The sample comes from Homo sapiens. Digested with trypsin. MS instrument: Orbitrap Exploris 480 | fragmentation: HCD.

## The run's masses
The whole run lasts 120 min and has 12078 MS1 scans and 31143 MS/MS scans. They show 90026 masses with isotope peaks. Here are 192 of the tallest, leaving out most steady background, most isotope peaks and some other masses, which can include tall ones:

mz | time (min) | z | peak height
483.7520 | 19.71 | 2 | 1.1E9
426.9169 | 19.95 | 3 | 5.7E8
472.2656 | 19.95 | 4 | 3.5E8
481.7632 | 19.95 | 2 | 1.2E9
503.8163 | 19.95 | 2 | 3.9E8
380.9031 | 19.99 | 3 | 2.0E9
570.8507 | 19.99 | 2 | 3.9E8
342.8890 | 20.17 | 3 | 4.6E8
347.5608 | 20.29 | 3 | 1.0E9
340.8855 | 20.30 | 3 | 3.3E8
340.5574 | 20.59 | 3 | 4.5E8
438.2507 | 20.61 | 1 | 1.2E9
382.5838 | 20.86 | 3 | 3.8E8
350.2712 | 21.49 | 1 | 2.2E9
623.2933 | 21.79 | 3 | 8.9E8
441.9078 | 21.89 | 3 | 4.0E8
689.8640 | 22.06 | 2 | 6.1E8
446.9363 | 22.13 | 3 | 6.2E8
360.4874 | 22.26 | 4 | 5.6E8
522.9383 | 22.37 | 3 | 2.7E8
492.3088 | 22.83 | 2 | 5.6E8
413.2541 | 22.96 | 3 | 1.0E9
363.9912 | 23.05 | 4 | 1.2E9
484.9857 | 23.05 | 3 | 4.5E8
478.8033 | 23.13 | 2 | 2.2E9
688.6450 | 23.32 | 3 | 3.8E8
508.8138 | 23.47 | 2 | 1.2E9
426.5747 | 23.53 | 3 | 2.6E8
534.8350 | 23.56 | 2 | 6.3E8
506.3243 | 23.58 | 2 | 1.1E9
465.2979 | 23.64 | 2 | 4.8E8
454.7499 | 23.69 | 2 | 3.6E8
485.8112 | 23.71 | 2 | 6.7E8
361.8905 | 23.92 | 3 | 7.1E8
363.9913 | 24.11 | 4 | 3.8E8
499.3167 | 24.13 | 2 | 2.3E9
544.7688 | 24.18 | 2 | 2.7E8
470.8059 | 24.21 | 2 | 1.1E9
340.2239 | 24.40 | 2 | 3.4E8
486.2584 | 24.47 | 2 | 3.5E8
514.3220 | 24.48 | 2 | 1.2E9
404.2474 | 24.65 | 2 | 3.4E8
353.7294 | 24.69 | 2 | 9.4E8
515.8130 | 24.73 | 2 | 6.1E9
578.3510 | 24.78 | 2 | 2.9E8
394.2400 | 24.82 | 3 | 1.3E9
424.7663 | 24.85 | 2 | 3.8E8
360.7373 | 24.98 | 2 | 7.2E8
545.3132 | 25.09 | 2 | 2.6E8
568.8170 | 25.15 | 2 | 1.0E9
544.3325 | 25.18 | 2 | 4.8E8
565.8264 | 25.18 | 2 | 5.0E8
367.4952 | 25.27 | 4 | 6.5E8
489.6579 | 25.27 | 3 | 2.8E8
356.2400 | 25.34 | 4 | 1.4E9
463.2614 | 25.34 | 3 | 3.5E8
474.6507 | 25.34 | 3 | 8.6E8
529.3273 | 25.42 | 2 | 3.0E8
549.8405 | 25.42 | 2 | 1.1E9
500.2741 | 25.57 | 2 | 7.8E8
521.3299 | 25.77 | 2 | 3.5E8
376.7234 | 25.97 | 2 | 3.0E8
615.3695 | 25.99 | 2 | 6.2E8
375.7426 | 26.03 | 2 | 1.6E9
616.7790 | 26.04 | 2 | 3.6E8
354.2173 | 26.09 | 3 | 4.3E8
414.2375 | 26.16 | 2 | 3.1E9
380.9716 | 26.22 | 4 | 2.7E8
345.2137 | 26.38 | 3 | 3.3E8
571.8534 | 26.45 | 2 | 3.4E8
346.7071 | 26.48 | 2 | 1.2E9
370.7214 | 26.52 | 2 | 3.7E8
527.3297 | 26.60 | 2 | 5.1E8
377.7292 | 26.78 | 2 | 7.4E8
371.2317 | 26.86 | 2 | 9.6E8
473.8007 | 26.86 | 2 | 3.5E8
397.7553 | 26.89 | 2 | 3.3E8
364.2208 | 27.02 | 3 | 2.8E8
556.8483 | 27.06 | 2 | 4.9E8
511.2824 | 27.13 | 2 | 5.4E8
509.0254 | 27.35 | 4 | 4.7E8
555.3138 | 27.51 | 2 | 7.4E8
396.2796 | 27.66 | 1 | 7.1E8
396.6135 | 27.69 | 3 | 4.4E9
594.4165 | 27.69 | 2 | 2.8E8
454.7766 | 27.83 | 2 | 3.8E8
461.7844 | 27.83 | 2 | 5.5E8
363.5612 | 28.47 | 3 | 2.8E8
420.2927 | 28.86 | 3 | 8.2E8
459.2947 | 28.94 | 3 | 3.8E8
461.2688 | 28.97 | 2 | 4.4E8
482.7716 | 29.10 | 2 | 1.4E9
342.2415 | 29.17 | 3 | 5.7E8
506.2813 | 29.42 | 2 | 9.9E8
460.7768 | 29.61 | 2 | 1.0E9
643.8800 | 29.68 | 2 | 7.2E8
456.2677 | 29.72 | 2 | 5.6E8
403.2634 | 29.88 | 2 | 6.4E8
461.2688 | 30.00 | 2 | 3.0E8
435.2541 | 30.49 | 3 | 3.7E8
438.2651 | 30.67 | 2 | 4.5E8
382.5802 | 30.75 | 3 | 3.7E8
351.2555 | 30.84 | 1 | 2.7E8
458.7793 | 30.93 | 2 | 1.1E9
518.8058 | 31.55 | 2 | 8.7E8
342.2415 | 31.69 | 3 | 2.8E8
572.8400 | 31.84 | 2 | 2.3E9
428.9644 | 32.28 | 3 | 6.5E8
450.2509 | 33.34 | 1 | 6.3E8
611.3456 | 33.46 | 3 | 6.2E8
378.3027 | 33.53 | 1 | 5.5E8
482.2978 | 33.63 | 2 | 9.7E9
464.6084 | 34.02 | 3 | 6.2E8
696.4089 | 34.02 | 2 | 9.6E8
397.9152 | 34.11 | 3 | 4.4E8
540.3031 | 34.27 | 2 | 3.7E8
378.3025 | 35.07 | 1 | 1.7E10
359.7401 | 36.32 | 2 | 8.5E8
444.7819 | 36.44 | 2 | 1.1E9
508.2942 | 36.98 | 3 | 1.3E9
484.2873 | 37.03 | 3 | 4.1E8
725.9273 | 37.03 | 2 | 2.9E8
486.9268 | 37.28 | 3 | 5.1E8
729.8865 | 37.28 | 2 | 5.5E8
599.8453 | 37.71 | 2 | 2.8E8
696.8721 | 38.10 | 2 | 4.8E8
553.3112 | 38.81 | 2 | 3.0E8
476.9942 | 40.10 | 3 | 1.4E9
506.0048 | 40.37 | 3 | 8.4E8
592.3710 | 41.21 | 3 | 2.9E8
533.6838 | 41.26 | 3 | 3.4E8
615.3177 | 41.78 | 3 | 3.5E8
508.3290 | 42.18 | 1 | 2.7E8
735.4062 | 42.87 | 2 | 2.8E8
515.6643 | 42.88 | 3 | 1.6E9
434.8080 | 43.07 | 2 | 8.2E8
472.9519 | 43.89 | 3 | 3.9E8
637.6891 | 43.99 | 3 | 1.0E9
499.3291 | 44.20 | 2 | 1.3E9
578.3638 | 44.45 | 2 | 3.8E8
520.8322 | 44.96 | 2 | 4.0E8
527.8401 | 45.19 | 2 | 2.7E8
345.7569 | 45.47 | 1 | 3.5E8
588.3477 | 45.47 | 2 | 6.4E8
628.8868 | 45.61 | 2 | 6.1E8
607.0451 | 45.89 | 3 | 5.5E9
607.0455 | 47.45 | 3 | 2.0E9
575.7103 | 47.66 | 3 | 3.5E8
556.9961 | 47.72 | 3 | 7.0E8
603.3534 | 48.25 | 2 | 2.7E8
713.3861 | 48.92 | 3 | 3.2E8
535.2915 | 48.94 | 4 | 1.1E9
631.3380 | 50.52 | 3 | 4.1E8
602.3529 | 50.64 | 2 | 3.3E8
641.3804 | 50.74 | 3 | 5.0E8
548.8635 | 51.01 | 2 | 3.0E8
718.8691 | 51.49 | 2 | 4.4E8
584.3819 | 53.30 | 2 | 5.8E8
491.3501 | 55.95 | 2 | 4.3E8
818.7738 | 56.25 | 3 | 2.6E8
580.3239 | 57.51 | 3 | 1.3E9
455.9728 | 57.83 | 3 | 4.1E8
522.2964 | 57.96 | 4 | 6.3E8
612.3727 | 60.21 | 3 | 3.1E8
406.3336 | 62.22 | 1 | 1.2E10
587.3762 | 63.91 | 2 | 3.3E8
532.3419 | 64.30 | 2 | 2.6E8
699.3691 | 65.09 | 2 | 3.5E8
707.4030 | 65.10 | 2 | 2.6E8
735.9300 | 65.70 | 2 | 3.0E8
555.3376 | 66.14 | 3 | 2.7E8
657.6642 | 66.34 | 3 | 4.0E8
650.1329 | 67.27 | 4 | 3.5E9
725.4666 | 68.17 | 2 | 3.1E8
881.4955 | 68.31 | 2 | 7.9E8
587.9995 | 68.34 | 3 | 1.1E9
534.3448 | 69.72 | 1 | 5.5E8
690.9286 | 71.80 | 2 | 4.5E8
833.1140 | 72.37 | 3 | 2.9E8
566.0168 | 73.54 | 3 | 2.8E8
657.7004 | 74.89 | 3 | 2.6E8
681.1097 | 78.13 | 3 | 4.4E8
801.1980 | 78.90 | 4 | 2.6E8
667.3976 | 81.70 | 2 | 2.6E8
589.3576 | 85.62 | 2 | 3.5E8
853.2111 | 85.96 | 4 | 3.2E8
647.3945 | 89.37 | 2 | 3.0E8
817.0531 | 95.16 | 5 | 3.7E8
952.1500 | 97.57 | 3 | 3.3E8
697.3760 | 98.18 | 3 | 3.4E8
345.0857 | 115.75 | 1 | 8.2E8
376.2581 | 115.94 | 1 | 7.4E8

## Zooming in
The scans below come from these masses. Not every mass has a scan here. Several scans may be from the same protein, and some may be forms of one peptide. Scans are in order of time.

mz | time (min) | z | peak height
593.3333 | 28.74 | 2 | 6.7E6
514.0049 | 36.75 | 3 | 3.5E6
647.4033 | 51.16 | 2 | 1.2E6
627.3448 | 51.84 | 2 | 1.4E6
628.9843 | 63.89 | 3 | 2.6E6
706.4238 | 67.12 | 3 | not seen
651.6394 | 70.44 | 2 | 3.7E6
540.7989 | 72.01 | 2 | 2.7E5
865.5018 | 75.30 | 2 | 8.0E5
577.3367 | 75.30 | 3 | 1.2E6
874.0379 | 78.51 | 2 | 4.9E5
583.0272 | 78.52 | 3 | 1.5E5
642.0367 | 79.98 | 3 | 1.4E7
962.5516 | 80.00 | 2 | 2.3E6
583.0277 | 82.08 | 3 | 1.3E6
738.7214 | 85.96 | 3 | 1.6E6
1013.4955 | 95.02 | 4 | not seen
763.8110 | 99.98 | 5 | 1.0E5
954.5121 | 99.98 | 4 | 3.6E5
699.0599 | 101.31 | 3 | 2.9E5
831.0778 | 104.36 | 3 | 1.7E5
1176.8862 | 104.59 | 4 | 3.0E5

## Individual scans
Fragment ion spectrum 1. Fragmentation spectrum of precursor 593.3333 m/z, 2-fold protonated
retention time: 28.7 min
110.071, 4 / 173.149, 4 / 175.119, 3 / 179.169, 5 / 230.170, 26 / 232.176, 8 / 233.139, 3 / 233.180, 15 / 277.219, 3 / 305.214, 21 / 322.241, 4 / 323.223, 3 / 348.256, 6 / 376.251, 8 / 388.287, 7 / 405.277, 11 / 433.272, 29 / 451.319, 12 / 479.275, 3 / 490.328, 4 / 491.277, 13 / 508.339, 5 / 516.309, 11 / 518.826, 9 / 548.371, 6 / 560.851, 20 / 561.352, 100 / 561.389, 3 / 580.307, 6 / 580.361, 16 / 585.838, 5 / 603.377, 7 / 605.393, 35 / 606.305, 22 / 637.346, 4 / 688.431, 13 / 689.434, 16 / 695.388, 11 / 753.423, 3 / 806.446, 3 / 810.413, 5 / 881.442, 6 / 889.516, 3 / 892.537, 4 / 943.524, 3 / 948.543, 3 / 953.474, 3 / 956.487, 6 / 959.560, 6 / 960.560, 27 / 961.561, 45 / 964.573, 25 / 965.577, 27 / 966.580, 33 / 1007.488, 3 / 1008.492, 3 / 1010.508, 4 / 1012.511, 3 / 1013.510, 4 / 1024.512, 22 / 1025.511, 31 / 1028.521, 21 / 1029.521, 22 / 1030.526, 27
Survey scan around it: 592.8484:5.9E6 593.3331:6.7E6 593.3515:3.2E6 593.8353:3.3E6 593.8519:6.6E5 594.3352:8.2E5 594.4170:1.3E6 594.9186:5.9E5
Peaks accounted for: -
Best match: no reliable match

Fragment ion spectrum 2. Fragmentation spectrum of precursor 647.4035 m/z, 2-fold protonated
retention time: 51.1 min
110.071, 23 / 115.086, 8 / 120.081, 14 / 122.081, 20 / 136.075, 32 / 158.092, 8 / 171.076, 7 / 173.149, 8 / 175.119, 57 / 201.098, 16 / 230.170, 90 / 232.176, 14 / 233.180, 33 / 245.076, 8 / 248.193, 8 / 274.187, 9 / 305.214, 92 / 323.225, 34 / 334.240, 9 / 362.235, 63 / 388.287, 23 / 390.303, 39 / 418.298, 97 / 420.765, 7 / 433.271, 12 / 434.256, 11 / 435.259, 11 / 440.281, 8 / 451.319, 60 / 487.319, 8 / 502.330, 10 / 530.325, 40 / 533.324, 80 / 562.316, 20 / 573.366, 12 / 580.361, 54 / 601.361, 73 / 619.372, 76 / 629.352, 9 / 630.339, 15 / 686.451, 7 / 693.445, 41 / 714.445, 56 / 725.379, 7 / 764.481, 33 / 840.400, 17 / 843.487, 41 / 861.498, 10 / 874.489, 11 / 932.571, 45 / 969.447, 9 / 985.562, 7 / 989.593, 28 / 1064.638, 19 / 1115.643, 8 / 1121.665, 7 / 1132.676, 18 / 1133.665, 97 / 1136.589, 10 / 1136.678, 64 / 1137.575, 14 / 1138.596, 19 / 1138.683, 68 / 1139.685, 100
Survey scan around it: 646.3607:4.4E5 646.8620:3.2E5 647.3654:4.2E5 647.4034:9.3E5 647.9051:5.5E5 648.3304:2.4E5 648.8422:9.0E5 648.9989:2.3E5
Peaks accounted for: cleaved tag 305.214; b4 601.361; b1 362.235; y1 451.319; b5 714.445; y2 580.361; y6 932.571; b6 843.487; y3 693.445; b3 530.325; y4 764.481; a4 573.366; a3 502.330; a1 334.240; a5 686.451
Best match: [+304.2071]-GPAAIQ[+0.9840]K[+304.2071]
Confidence: very strong
From: Keratin, type I cytoskeletal 9 (KRT9, P35527) (or a close relative), a common contaminant

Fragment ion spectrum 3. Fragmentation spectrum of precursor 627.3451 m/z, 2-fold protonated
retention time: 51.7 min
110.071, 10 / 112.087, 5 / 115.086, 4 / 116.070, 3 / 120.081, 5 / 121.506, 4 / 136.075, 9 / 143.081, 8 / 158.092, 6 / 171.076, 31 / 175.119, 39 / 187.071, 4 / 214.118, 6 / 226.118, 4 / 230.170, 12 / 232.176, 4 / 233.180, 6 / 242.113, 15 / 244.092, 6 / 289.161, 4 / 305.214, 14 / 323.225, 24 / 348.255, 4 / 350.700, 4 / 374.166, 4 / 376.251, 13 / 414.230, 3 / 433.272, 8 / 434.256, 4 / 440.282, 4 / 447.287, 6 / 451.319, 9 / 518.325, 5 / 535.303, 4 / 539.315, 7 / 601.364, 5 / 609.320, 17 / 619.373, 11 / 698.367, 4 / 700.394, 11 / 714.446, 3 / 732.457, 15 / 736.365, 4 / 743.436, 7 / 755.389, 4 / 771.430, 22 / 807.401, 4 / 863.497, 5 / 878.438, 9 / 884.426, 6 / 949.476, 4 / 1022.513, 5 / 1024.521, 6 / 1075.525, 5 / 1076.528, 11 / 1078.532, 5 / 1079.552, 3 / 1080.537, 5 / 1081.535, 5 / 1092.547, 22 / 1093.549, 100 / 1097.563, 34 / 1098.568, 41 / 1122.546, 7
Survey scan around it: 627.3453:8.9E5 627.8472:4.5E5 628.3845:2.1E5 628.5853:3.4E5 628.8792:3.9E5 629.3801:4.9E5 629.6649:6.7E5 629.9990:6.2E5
Peaks accounted for: y1 175.119; b5 732.457; cleaved tag 305.214; b1 376.251; b4 619.373; y8 878.438; y1-NH3 158.092; b2 447.287; b3 518.325; b6 863.497; b4-H2O 601.364; imm(R-NH3) 112.087; a1 348.255; y7 807.401; y3-NH3 374.166; y6 736.365; b5-H2O 714.446
Best match: [+304.2071]-AAATLMSER
Confidence: very strong
From: Band 3 anion transport protein (SLC4A1, P02730)

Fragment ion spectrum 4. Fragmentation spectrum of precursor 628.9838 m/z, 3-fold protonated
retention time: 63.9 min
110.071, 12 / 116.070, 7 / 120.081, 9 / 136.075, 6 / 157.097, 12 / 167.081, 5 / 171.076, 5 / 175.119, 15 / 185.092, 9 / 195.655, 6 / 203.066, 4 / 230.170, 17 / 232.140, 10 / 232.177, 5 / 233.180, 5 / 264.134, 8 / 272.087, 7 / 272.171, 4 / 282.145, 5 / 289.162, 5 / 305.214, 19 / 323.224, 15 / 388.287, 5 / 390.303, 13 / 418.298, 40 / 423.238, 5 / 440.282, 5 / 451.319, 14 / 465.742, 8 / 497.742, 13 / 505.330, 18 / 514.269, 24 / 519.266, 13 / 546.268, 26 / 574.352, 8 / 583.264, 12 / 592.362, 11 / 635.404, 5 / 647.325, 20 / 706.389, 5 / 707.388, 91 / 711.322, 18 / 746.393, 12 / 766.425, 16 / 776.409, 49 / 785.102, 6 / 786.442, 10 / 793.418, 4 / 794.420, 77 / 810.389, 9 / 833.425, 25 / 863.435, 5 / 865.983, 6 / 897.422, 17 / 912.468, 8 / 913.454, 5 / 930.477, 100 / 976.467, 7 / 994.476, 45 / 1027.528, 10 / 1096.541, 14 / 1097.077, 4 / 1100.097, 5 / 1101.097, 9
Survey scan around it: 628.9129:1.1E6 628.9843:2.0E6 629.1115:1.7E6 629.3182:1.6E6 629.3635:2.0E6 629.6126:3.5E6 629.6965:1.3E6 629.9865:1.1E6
Peaks accounted for: y8-CH4SO 930.477; b4 707.388; b5 794.420; b5-H2O 776.409; y8 994.476; b1 418.298; y9²⁺ 546.268; y7-CH4SO 833.425; y9-CH4SO²⁺ 514.269; y5-CH4SO 647.325; cleaved tag 305.214; y5 711.322; b2 505.330; y7 897.422; a5 766.425; y1 175.119; y8²⁺ 497.742; a1 390.303; y4-CH4SO 519.266; internal SP-CO 157.097; y4 583.264; y6-CH4SO 746.393; b3 592.362; y9-CH4SO 1027.528; internal SP 185.092; y6 810.389; imm(F) 120.081; y8-CH4SO²⁺ 465.742; b3-H2O 574.352; internal SPP-H2O 264.134; y8-H2O 976.467; y2 289.162; internal SP-H2O 167.081; internal SPP 282.145; internal SD 203.066
Best match: [+304.2071]-ISSDSPPSVQFM[+15.9949]NR
Confidence: very strong
From: C-X-C motif chemokine 16 (CXCL16, Q9H2A7)

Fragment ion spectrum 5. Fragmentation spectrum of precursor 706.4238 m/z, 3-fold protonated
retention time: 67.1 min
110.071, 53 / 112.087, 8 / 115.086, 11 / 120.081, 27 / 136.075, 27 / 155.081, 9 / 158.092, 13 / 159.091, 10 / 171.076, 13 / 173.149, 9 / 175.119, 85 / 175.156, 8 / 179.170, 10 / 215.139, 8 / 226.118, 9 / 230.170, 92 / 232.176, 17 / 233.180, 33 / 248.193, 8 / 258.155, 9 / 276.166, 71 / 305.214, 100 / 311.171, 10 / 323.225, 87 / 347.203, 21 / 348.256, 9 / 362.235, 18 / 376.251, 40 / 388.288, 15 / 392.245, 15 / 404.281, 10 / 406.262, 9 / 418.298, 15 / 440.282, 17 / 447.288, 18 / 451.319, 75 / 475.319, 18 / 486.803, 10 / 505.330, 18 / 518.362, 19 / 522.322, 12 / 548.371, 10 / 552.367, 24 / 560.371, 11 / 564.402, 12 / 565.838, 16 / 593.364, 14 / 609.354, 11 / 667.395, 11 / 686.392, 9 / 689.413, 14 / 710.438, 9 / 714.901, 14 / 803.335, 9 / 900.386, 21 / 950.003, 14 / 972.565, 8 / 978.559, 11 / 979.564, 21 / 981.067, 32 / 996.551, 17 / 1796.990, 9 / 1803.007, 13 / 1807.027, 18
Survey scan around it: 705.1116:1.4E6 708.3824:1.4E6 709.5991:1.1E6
Peaks accounted for: cleaved tag 305.214; y1 451.319; b1 376.251; y2 552.367; b2 447.288; y6 996.551; b4 689.413; b3 560.371; y3 667.395; a1 348.256
Best match: [+304.2071]-AALEK[+304.2071]SLEDTK[+304.2071]
Confidence: very strong
From: Keratin, type I cytoskeletal 9 (KRT9, P35527) (or a close relative), a common contaminant

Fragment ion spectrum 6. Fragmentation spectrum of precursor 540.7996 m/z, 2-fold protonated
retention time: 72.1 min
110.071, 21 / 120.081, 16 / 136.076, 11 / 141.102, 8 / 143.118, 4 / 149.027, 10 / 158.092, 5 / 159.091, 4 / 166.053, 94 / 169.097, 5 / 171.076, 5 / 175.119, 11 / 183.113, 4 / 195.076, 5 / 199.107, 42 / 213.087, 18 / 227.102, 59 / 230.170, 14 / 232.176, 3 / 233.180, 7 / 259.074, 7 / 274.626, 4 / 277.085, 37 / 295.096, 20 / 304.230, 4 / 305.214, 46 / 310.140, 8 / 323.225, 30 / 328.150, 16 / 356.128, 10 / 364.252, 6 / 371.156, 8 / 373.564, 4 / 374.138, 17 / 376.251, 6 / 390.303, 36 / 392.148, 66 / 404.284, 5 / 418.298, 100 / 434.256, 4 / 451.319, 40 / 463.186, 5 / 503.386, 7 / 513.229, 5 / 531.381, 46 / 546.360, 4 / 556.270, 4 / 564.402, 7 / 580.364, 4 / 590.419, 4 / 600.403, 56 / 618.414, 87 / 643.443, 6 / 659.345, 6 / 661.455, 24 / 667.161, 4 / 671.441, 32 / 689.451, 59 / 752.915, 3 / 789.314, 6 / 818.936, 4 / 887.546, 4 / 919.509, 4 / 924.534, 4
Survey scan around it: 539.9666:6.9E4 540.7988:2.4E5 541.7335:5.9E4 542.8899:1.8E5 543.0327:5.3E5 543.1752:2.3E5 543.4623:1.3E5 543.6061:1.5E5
Peaks accounted for: b1 418.298; y1 166.053; b3 618.414; y3 392.148; internal PE 227.102; b4 689.451; b3-H2O 600.403; cleaved tag 305.214; b2 531.381; internal PE-CO 199.107; y2-H2O 277.085; a1 390.303; b4-H2O 671.441; a4 661.455; y2 295.096; y3-H2O 374.138; y3-CH4SO 328.150; internal AP-CO 141.102; a2 503.386; y4 463.186; internal AP 169.097; a3 590.419
Best match: [+304.2071]-IISAPEM[+15.9949]
Confidence: very strong
From: Insulin-like growth factor-binding protein 5 (IGFBP5, P24593)

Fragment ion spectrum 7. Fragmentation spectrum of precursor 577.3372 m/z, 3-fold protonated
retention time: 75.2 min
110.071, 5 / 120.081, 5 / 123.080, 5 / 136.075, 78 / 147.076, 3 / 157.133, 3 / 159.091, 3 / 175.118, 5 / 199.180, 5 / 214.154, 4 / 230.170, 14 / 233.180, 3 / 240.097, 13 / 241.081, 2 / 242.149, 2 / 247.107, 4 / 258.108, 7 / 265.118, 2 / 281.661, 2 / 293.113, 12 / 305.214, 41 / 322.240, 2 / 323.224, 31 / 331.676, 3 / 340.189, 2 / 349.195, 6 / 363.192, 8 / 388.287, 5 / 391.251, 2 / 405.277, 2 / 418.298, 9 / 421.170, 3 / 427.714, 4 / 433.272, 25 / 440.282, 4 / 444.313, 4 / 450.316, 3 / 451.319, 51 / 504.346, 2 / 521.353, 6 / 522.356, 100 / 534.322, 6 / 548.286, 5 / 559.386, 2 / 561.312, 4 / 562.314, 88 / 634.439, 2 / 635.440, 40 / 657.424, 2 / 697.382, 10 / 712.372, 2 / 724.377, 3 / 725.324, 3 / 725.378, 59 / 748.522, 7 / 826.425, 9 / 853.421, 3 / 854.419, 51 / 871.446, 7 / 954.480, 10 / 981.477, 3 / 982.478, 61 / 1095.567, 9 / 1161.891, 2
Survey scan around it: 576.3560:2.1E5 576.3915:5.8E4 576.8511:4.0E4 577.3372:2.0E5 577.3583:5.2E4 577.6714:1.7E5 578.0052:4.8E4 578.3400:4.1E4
Peaks accounted for: y2 522.356; b2 562.314; imm(Y) 136.075; b5 982.478; b3 725.378; b4 854.419; y1 451.319; cleaved tag 305.214; y3 635.440; b1 433.272; internal EQ-H2O 240.097; internal EY 293.113; a5 954.480; a3 697.382; b6 1095.567; a4 826.425; y4 748.522; internal EQ 258.108; a2 534.322; internal QL-CO 214.154; internal YEQ 421.170; internal EY-CO 265.118; internal QL 242.149; y2-H2O 504.346; a1 405.277
Best match: [+304.2071]-QEYEQLIAK[+304.2071]
Confidence: very strong
From: Keratin, type I cytoskeletal 9 (KRT9, P35527) (or a close relative), a common contaminant

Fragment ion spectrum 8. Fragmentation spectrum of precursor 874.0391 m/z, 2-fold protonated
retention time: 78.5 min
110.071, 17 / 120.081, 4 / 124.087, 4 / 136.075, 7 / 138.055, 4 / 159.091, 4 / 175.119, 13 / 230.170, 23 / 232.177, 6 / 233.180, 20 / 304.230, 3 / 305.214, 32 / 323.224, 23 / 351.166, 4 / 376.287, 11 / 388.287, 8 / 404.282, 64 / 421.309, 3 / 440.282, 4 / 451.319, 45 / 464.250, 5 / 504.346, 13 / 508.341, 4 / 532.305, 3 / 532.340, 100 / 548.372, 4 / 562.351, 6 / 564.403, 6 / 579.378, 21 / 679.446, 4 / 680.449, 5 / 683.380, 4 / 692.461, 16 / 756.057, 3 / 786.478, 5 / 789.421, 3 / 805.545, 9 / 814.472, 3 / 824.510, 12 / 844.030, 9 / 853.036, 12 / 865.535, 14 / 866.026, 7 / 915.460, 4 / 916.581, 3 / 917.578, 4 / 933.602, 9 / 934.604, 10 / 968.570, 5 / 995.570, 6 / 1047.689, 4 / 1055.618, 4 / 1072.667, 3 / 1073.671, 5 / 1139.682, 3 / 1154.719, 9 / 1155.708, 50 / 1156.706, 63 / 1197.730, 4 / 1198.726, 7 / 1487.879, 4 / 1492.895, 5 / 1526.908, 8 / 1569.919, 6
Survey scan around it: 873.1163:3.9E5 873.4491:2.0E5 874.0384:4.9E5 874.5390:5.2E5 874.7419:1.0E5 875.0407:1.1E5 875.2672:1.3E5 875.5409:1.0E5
Peaks accounted for: y1 451.319; cleaved tag 305.214; y3 692.461; y5 isotope 934.604; y5 933.602; y4 805.545; y2 564.403; a5 786.478; b7 1055.618; y5-NH3 916.581; b5 814.472
Best match: [+304.2071]-LPQNGQLQLK[+304.2071]
Confidence: strong
From: FRAS1-related extracellular matrix protein 1 (FREM1, Q5H8C1)

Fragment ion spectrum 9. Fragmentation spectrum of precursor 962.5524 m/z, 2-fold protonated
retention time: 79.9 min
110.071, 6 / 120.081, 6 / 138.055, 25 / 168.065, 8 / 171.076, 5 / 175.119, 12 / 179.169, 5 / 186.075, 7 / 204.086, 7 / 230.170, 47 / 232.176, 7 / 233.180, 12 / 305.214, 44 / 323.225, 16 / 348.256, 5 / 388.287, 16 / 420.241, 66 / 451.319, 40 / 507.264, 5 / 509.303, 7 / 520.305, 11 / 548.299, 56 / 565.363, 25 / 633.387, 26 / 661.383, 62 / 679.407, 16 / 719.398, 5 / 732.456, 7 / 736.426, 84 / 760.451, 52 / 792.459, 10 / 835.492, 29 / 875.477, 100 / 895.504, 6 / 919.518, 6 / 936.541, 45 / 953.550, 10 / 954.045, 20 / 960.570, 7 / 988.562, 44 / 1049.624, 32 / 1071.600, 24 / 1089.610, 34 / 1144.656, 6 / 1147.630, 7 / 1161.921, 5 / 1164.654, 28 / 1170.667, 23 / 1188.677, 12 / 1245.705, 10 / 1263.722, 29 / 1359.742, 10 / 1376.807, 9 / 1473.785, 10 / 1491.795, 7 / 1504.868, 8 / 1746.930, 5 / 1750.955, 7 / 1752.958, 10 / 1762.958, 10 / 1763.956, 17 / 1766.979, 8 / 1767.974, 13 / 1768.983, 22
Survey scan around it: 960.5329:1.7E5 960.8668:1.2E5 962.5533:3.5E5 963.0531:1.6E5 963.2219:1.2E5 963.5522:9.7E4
Peaks accounted for: b5 875.477; y4 736.426; b1 420.241; b3 661.383; b2 548.299; b4 760.451; y6 936.541; cleaved tag 305.214; b6 988.562; y1 451.319; b7 1089.610; y7 1049.624; y5 835.492; y9 1263.722; y8 1164.654; a3 633.387; y2 565.363; b7-H2O 1071.600; b8-H2O 1170.667; parent-NH3²⁺ 954.045; y3 679.407; b8 1188.677; a2 520.305; b10 1359.742; b11 1473.785; parent-H2O²⁺ 953.550; b9 1245.705; y10 1376.807; y11 1504.868; a4 732.456; a6 960.570; y8-NH3 1147.630; y6-NH3 919.518; y4-NH3 719.398
Best match: [+304.2071]-DQIVDLTVGNNK[+304.2071]
Confidence: very strong
From: Keratin, type I cytoskeletal 9 (KRT9, P35527) (or a close relative), a common contaminant

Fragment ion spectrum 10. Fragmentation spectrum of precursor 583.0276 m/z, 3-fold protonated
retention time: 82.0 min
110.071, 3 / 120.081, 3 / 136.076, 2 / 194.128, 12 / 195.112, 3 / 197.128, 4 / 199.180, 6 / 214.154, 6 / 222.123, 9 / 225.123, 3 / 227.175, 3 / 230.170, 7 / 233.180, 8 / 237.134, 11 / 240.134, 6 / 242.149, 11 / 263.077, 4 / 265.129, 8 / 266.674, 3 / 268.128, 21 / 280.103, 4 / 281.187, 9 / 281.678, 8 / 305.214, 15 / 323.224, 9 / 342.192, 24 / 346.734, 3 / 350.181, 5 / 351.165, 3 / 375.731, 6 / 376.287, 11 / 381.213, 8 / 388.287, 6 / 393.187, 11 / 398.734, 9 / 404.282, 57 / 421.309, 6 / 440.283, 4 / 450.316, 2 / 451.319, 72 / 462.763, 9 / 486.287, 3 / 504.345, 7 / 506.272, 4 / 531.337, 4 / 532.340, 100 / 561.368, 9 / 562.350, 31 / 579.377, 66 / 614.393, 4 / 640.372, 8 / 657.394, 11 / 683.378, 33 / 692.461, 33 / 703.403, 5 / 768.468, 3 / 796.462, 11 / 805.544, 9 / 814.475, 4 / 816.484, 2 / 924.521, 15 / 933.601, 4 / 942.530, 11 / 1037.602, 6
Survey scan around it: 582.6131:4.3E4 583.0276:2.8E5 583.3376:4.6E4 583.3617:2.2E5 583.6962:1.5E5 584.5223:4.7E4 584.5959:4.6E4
Peaks accounted for: y1 451.319; y2 579.377; y3 692.461; y2-NH3 562.350; cleaved tag 305.214; b6-H2O 924.521; b6 942.530; b5-H2O 796.462; y4 805.544; y2-H2O 561.368; y2-NH3²⁺ 281.678; b7-H2O 1037.602; b5 814.475; y5 933.601; y3²⁺ 346.734
Best match: [+304.2071]-LPQNGQLLQK[+304.2071]
Confidence: moderate

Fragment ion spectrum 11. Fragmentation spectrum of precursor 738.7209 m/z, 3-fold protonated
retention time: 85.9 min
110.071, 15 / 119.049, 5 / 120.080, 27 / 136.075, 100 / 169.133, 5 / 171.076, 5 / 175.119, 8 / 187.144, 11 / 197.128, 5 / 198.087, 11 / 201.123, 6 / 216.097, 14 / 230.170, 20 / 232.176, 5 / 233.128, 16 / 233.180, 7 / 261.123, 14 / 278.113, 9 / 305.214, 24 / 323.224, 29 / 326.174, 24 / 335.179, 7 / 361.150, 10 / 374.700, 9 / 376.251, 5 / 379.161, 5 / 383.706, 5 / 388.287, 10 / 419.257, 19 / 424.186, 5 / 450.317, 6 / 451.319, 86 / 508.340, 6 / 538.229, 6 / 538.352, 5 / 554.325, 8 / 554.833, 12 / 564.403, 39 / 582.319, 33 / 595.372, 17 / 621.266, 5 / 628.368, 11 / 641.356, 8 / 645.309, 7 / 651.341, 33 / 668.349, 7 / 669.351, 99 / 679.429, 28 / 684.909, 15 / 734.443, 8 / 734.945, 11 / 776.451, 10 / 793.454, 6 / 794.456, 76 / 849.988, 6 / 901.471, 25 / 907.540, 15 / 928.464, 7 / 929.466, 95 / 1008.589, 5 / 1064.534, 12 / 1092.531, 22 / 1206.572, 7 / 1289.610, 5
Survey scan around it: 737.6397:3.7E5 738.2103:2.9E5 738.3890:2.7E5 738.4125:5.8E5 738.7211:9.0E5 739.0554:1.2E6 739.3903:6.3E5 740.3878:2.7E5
Peaks accounted for: imm(Y) 136.075; b3 669.351; b5 929.466; y1 451.319; y4 794.456; y2 564.403; b3-H2O 651.341; b2 582.319; y3 679.429; a5 901.471; cleaved tag 305.214; b6 1092.531; b1 419.257; internal PY-CO 233.128; y5 907.540; internal NT 216.097; internal PY 261.123; a6 1064.534; internal NT-H2O 198.087; y4-H2O 776.451; internal YNT-H2O 361.150; internal YN 278.113; a2 554.325; a3 641.356; b7 1206.572; internal PYYN 538.229; b8-H2O 1289.610; internal YNT 379.161; internal PYY 424.186; y6 1008.589
Best match: [+304.2071]-NYSPYYNTIDDLK[+304.2071]
Confidence: very strong
From: Keratin, type I cytoskeletal 9 (KRT9, P35527) (or a close relative), a common contaminant

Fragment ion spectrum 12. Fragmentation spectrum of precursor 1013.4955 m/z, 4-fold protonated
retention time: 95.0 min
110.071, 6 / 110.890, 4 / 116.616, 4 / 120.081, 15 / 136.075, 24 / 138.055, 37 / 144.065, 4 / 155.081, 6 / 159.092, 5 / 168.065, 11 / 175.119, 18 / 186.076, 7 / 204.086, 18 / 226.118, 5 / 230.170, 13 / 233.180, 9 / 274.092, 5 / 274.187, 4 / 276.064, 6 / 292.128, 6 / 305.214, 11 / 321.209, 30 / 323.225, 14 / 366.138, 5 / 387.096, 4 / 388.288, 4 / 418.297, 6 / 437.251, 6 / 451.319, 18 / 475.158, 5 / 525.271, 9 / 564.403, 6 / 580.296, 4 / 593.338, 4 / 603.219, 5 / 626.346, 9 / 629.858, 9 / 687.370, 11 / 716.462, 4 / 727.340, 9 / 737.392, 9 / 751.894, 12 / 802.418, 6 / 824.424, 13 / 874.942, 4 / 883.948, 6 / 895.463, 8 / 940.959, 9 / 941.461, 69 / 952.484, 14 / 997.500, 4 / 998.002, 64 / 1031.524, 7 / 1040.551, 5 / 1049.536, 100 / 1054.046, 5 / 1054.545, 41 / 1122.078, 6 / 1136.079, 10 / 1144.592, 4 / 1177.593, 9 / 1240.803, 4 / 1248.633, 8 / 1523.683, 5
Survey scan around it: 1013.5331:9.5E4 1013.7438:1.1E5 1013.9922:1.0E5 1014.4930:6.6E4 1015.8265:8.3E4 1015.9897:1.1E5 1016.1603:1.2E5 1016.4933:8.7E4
Peaks accounted for: y11 1049.536; b10²⁺ 941.461; b11²⁺ 998.002; b12²⁺ 1054.545; imm(Y) 136.075; y1 175.119; imm(F) 120.081; y10 952.484; y8 824.424; b7²⁺ 751.894; b6²⁺ 687.370; cleaved tag 305.214; b13²⁺ 1136.079; y7 737.392; y11²⁺ 525.271; y12 1177.593; b3 727.340; b5²⁺ 629.858; y13 1248.633; y9 895.463; y11-H2O 1031.524; b9²⁺ 883.948; internal C[+57.0215]D 276.064; internal PG 155.081; y3 437.251; internal YQ 292.128; b8²⁺ 802.418; internal QP 226.118; internal QC[+57.0215]DA 475.158; y15 1523.683; y5 593.338; b9-H2O²⁺ 874.942; y2 274.187; y12-H2O²⁺ 580.296
Best match: [+304.2071]-FC[+57.0215]DVK[+304.2071]DETYDLLYQQC[+57.0215]DAQPGASGSGVYVR with an M+1 precursor
Confidence: very strong
From: Serine protease 23 (PRSS23, O95084)

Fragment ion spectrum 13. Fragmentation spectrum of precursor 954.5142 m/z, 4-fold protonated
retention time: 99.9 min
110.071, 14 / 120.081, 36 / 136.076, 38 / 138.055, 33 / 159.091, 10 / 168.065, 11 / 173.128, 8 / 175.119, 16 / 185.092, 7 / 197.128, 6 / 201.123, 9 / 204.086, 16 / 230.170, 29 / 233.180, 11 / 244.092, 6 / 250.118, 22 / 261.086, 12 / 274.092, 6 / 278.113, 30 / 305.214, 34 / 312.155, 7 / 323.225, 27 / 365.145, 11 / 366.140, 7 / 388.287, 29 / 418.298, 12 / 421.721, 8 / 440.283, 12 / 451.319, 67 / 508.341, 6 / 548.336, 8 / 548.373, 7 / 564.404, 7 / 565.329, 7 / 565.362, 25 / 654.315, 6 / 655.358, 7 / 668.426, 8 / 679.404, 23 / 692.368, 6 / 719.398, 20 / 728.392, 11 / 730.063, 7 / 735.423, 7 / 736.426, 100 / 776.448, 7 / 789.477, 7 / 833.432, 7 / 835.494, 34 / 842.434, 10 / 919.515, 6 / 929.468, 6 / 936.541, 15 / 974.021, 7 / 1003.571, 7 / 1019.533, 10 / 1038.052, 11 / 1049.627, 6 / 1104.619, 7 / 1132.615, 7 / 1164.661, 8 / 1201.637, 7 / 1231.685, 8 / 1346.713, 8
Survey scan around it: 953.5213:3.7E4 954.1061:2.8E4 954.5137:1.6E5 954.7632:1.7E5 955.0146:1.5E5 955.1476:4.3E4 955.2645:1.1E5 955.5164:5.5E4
Against scan 9, the neutral mass is about 1890.94 Da heavier. Shared peaks include that scan's y1, y2, y3, y4, y5, y6, y7 and y8.
Peaks accounted for: y4 736.426; y1 451.319; imm(Y) 136.076; cleaved tag 305.214; y5 835.494; y2 565.362; y3 679.404; y4-NH3 719.398; y6 936.541; y8 1164.661; y2-NH3 548.336; internal DDLK[+304.2071] 776.448; internal LK[+304.2071]DQ 789.477; y7 1049.627; b5 929.468; y6-NH3 919.515
Best match: [+304.2071]-NYSPYYNTIDDLK[+304.2071]DQIVDLTVGNNK[+304.2071]
Confidence: strong
From: Keratin, type I cytoskeletal 9 (KRT9, P35527) (or a close relative), a common contaminant

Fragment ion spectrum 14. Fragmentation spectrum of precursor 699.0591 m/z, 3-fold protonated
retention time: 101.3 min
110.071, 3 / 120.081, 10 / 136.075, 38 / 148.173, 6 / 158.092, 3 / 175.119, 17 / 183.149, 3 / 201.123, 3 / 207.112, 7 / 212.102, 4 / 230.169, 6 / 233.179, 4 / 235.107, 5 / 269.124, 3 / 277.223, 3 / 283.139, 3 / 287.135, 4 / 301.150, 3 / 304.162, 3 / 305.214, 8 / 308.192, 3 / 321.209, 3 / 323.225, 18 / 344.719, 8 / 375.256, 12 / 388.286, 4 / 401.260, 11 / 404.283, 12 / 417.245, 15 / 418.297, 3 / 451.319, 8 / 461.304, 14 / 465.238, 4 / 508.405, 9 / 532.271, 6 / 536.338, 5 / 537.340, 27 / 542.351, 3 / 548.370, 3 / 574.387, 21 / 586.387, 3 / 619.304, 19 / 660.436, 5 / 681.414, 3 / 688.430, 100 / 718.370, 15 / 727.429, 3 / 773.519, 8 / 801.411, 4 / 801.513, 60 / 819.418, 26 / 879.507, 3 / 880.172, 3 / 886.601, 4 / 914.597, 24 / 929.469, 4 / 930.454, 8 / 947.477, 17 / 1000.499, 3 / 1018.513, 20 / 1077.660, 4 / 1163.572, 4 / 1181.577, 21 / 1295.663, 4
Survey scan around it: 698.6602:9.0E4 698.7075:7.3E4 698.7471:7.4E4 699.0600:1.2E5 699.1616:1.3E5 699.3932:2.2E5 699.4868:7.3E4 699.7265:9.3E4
Peaks accounted for: b4 688.430; b5 801.513; imm(Y) 136.075; y7 819.418; b6 914.597; b3 574.387; y10 1181.577; y9 1018.513; y5 619.304; y1 175.119; y8 947.477; y3 417.245; y6 718.370; b2 461.304; b1 404.283; a5 773.519; cleaved tag 305.214; y8-NH3 930.454; internal YA-CO 207.112; y4 532.271; internal YA 235.107; a4 660.436; y7-H2O 801.411; y8-H2O 929.469; y2-NH3 287.135; y8-H2O²⁺ 465.238; y10-H2O 1163.572; a6 886.601; b7 1077.660; internal TV 201.123; y2 304.162; y1-NH3 158.092; y5-H2O²⁺ 301.150; y9-H2O 1000.499
Best match: [+304.2071]-VGLNLLYAQTVSDIER
Confidence: very strong
From: Sorting nexin-17 (SNX17, Q15036)

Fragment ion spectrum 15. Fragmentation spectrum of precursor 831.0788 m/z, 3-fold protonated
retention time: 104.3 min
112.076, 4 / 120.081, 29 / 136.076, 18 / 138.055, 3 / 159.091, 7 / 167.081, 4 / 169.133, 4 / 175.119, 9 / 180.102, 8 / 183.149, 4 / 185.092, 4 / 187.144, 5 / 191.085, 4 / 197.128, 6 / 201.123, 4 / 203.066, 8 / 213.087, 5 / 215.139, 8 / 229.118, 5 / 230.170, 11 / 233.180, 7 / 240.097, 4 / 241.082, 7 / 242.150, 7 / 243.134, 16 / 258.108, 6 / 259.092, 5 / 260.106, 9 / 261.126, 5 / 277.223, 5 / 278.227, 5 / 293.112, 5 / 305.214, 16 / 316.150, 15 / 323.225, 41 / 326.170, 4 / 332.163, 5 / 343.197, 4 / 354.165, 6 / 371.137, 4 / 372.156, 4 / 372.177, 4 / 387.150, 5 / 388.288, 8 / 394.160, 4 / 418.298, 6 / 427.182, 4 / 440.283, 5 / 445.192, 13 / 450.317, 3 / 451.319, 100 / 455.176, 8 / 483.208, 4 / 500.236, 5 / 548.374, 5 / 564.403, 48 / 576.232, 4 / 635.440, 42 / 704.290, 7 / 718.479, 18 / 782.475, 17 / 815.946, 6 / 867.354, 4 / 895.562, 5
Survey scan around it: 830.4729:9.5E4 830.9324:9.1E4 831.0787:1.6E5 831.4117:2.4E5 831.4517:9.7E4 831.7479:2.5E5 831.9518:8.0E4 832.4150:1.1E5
Peaks accounted for: y1 451.319; y2 564.403; y3 635.440; imm(Y) 136.076; y4-CH4SO 718.479; y4 782.475; internal LE 243.134; cleaved tag 305.214; b3 316.150; b4 445.192; internal MQ 260.106; b2 203.066; internal TL 215.139; internal EE-H2O 241.082; internal LQ 242.150; b6 704.290; internal TL-H2O 197.128; internal QE 258.108; internal EEL-H2O 354.165; internal LM[+15.9949] 261.126; y5 895.562; internal TL-CO 187.144; internal EE 259.092; internal YE 293.112; internal QEE 387.150; internal LQEE 500.236; internal DL 229.118; internal LM[+15.9949]A 332.163; b5 576.232; b4-H2O 427.182; internal YET 394.160; internal DL-CO 201.123; internal QE-H2O 240.097; b7 867.354; internal EEL 372.177; internal TLQ 343.197
Best match: SDLEMQYETLQEELM[+15.9949]ALK[+304.2071]
Confidence: very strong
From: Keratin, type I cytoskeletal 9 (KRT9, P35527) (or a close relative), a common contaminant

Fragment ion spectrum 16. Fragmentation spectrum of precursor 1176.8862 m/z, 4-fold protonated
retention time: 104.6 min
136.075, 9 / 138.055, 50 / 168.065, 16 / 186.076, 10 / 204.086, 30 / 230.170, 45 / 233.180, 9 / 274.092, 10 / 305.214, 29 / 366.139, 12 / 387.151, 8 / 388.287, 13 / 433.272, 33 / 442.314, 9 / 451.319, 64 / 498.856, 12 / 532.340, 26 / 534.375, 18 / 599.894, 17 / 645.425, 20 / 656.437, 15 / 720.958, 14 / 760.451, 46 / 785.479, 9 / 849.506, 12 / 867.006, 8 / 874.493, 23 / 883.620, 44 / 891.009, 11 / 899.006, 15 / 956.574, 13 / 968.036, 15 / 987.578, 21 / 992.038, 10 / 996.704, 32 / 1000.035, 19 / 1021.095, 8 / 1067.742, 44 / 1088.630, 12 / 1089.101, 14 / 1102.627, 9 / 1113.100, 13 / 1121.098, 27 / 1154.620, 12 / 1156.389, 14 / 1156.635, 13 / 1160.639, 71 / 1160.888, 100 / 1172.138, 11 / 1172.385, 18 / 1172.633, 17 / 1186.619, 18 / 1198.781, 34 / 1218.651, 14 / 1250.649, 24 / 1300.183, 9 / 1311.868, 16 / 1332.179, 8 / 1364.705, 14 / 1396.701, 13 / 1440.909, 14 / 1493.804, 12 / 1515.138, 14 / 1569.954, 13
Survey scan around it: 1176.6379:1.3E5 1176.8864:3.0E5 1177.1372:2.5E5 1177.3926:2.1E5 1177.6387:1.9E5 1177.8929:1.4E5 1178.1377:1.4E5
Peaks accounted for: parent-CH4SO⁴⁺ isotope 1160.888; parent-CH4SO⁴⁺ 1160.639; y1 451.319; b4 760.451; y2 883.620; y4 1067.742; y5 1198.781; b1 433.272; y3 996.704; cleaved tag 305.214; b14²⁺ 1121.098; b2 532.340; b16²⁺ 1250.649; b5 874.493; b6 987.578; b3 645.425; b12²⁺ 1000.035; y4²⁺ 534.375; parent-NH3⁴⁺ 1172.385; b15²⁺ 1186.619; parent-NH3⁴⁺ isotope 1172.633; y5²⁺ 599.894; y6 1311.868; y6²⁺ 656.437; b10²⁺ 899.006; y7 1440.909; b9 1364.705; y7²⁺ 720.958; y8 1569.954; b18²⁺ 1396.701; y11²⁺ 956.574; y9²⁺ 849.506; b7 1088.630; y3²⁺ 498.856; parent-H2O⁴⁺ 1172.138; y13²⁺ 1102.627; y2²⁺ 442.314; y8²⁺ 785.479; imm(Y) 136.075; internal QEE 387.151; b17²⁺ 1332.179; y12²⁺ 1021.095
Best match: [+304.2071]-QVLDNLTM[+15.9949]EK[+304.2071]SDLEMQYETLQEELMALK[+304.2071]K[+304.2071] with an M+1 precursor
Confidence: moderate
Could also be: [+304.2071]-QVLDNLTMEK[+304.2071]SDLEM[+15.9949]QYETLQEELMALK[+304.2071]K[+304.2071] with an M+1 precursor (very weak)
The site of the modification is ambiguous.
From: Keratin, type I cytoskeletal 9 (KRT9, P35527) (or a close relative), a common contaminant

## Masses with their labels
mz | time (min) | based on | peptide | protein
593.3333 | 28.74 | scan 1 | unknown | -
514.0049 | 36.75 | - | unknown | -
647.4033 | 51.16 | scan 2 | [+304.2071]-GPAAIQ[+0.9840]K[+304.2071] | KRT9 (or a close relative), a contaminant
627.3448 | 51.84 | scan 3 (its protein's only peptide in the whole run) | [+304.2071]-AAATLMSER | SLC4A1 (rests on one peptide)
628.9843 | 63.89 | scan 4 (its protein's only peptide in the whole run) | [+304.2071]-ISSDSPPSVQFM[+15.9949]NR | CXCL16 (rests on one peptide)
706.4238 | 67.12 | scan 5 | [+304.2071]-AALEK[+304.2071]SLEDTK[+304.2071] | KRT9 (or a close relative), a contaminant
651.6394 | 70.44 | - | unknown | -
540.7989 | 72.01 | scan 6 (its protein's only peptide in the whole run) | [+304.2071]-IISAPEM[+15.9949] | IGFBP5 (rests on one peptide)
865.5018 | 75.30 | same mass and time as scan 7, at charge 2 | [+304.2071]-QEYEQLIAK[+304.2071] | KRT9 (or a close relative), a contaminant
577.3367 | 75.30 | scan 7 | [+304.2071]-QEYEQLIAK[+304.2071] | KRT9 (or a close relative), a contaminant
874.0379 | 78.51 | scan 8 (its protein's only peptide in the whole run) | [+304.2071]-LPQNGQLQLK[+304.2071] | FREM1 (rests on one peptide)
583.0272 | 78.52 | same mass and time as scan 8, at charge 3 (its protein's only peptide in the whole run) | [+304.2071]-LPQNGQLQLK[+304.2071] | FREM1 (rests on one peptide)
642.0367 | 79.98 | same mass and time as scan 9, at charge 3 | [+304.2071]-DQIVDLTVGNNK[+304.2071] | KRT9 (or a close relative), a contaminant
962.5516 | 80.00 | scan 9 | [+304.2071]-DQIVDLTVGNNK[+304.2071] | KRT9 (or a close relative), a contaminant
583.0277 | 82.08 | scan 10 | [+304.2071]-LPQNGQLLQK[+304.2071] (uncertain) | -
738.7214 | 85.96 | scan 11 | [+304.2071]-NYSPYYNTIDDLK[+304.2071] | KRT9 (or a close relative), a contaminant
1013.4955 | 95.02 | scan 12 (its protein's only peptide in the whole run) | [+304.2071]-FC[+57.0215]DVK[+304.2071]DETYDLLYQQC[+57.0215]DAQPGASGSGVYVR with an M+1 precursor | PRSS23 (rests on one peptide)
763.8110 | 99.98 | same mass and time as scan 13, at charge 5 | [+304.2071]-NYSPYYNTIDDLK[+304.2071]DQIVDLTVGNNK[+304.2071] | KRT9 (or a close relative), a contaminant
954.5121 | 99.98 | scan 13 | [+304.2071]-NYSPYYNTIDDLK[+304.2071]DQIVDLTVGNNK[+304.2071] | KRT9 (or a close relative), a contaminant
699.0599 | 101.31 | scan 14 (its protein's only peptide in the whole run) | [+304.2071]-VGLNLLYAQTVSDIER | SNX17 (rests on one peptide)
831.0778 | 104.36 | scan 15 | SDLEMQYETLQEELM[+15.9949]ALK[+304.2071] | KRT9 (or a close relative), a contaminant
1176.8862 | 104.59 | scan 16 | [+304.2071]-QVLDNLTM[+15.9949]EK[+304.2071]SDLEMQYETLQEELMALK[+304.2071]K[+304.2071] with an M+1 precursor (site uncertain) | KRT9 (or a close relative), a contaminant

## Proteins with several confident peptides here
- Scans 2, 5, 7, 9, 11, 13, 15 and 16: 8 peptides of Keratin, type I cytoskeletal 9 (KRT9, P35527), a common contaminant. These scans cover residues 193-224, 262-290, 328-336 and 392-402 of its 623 residues.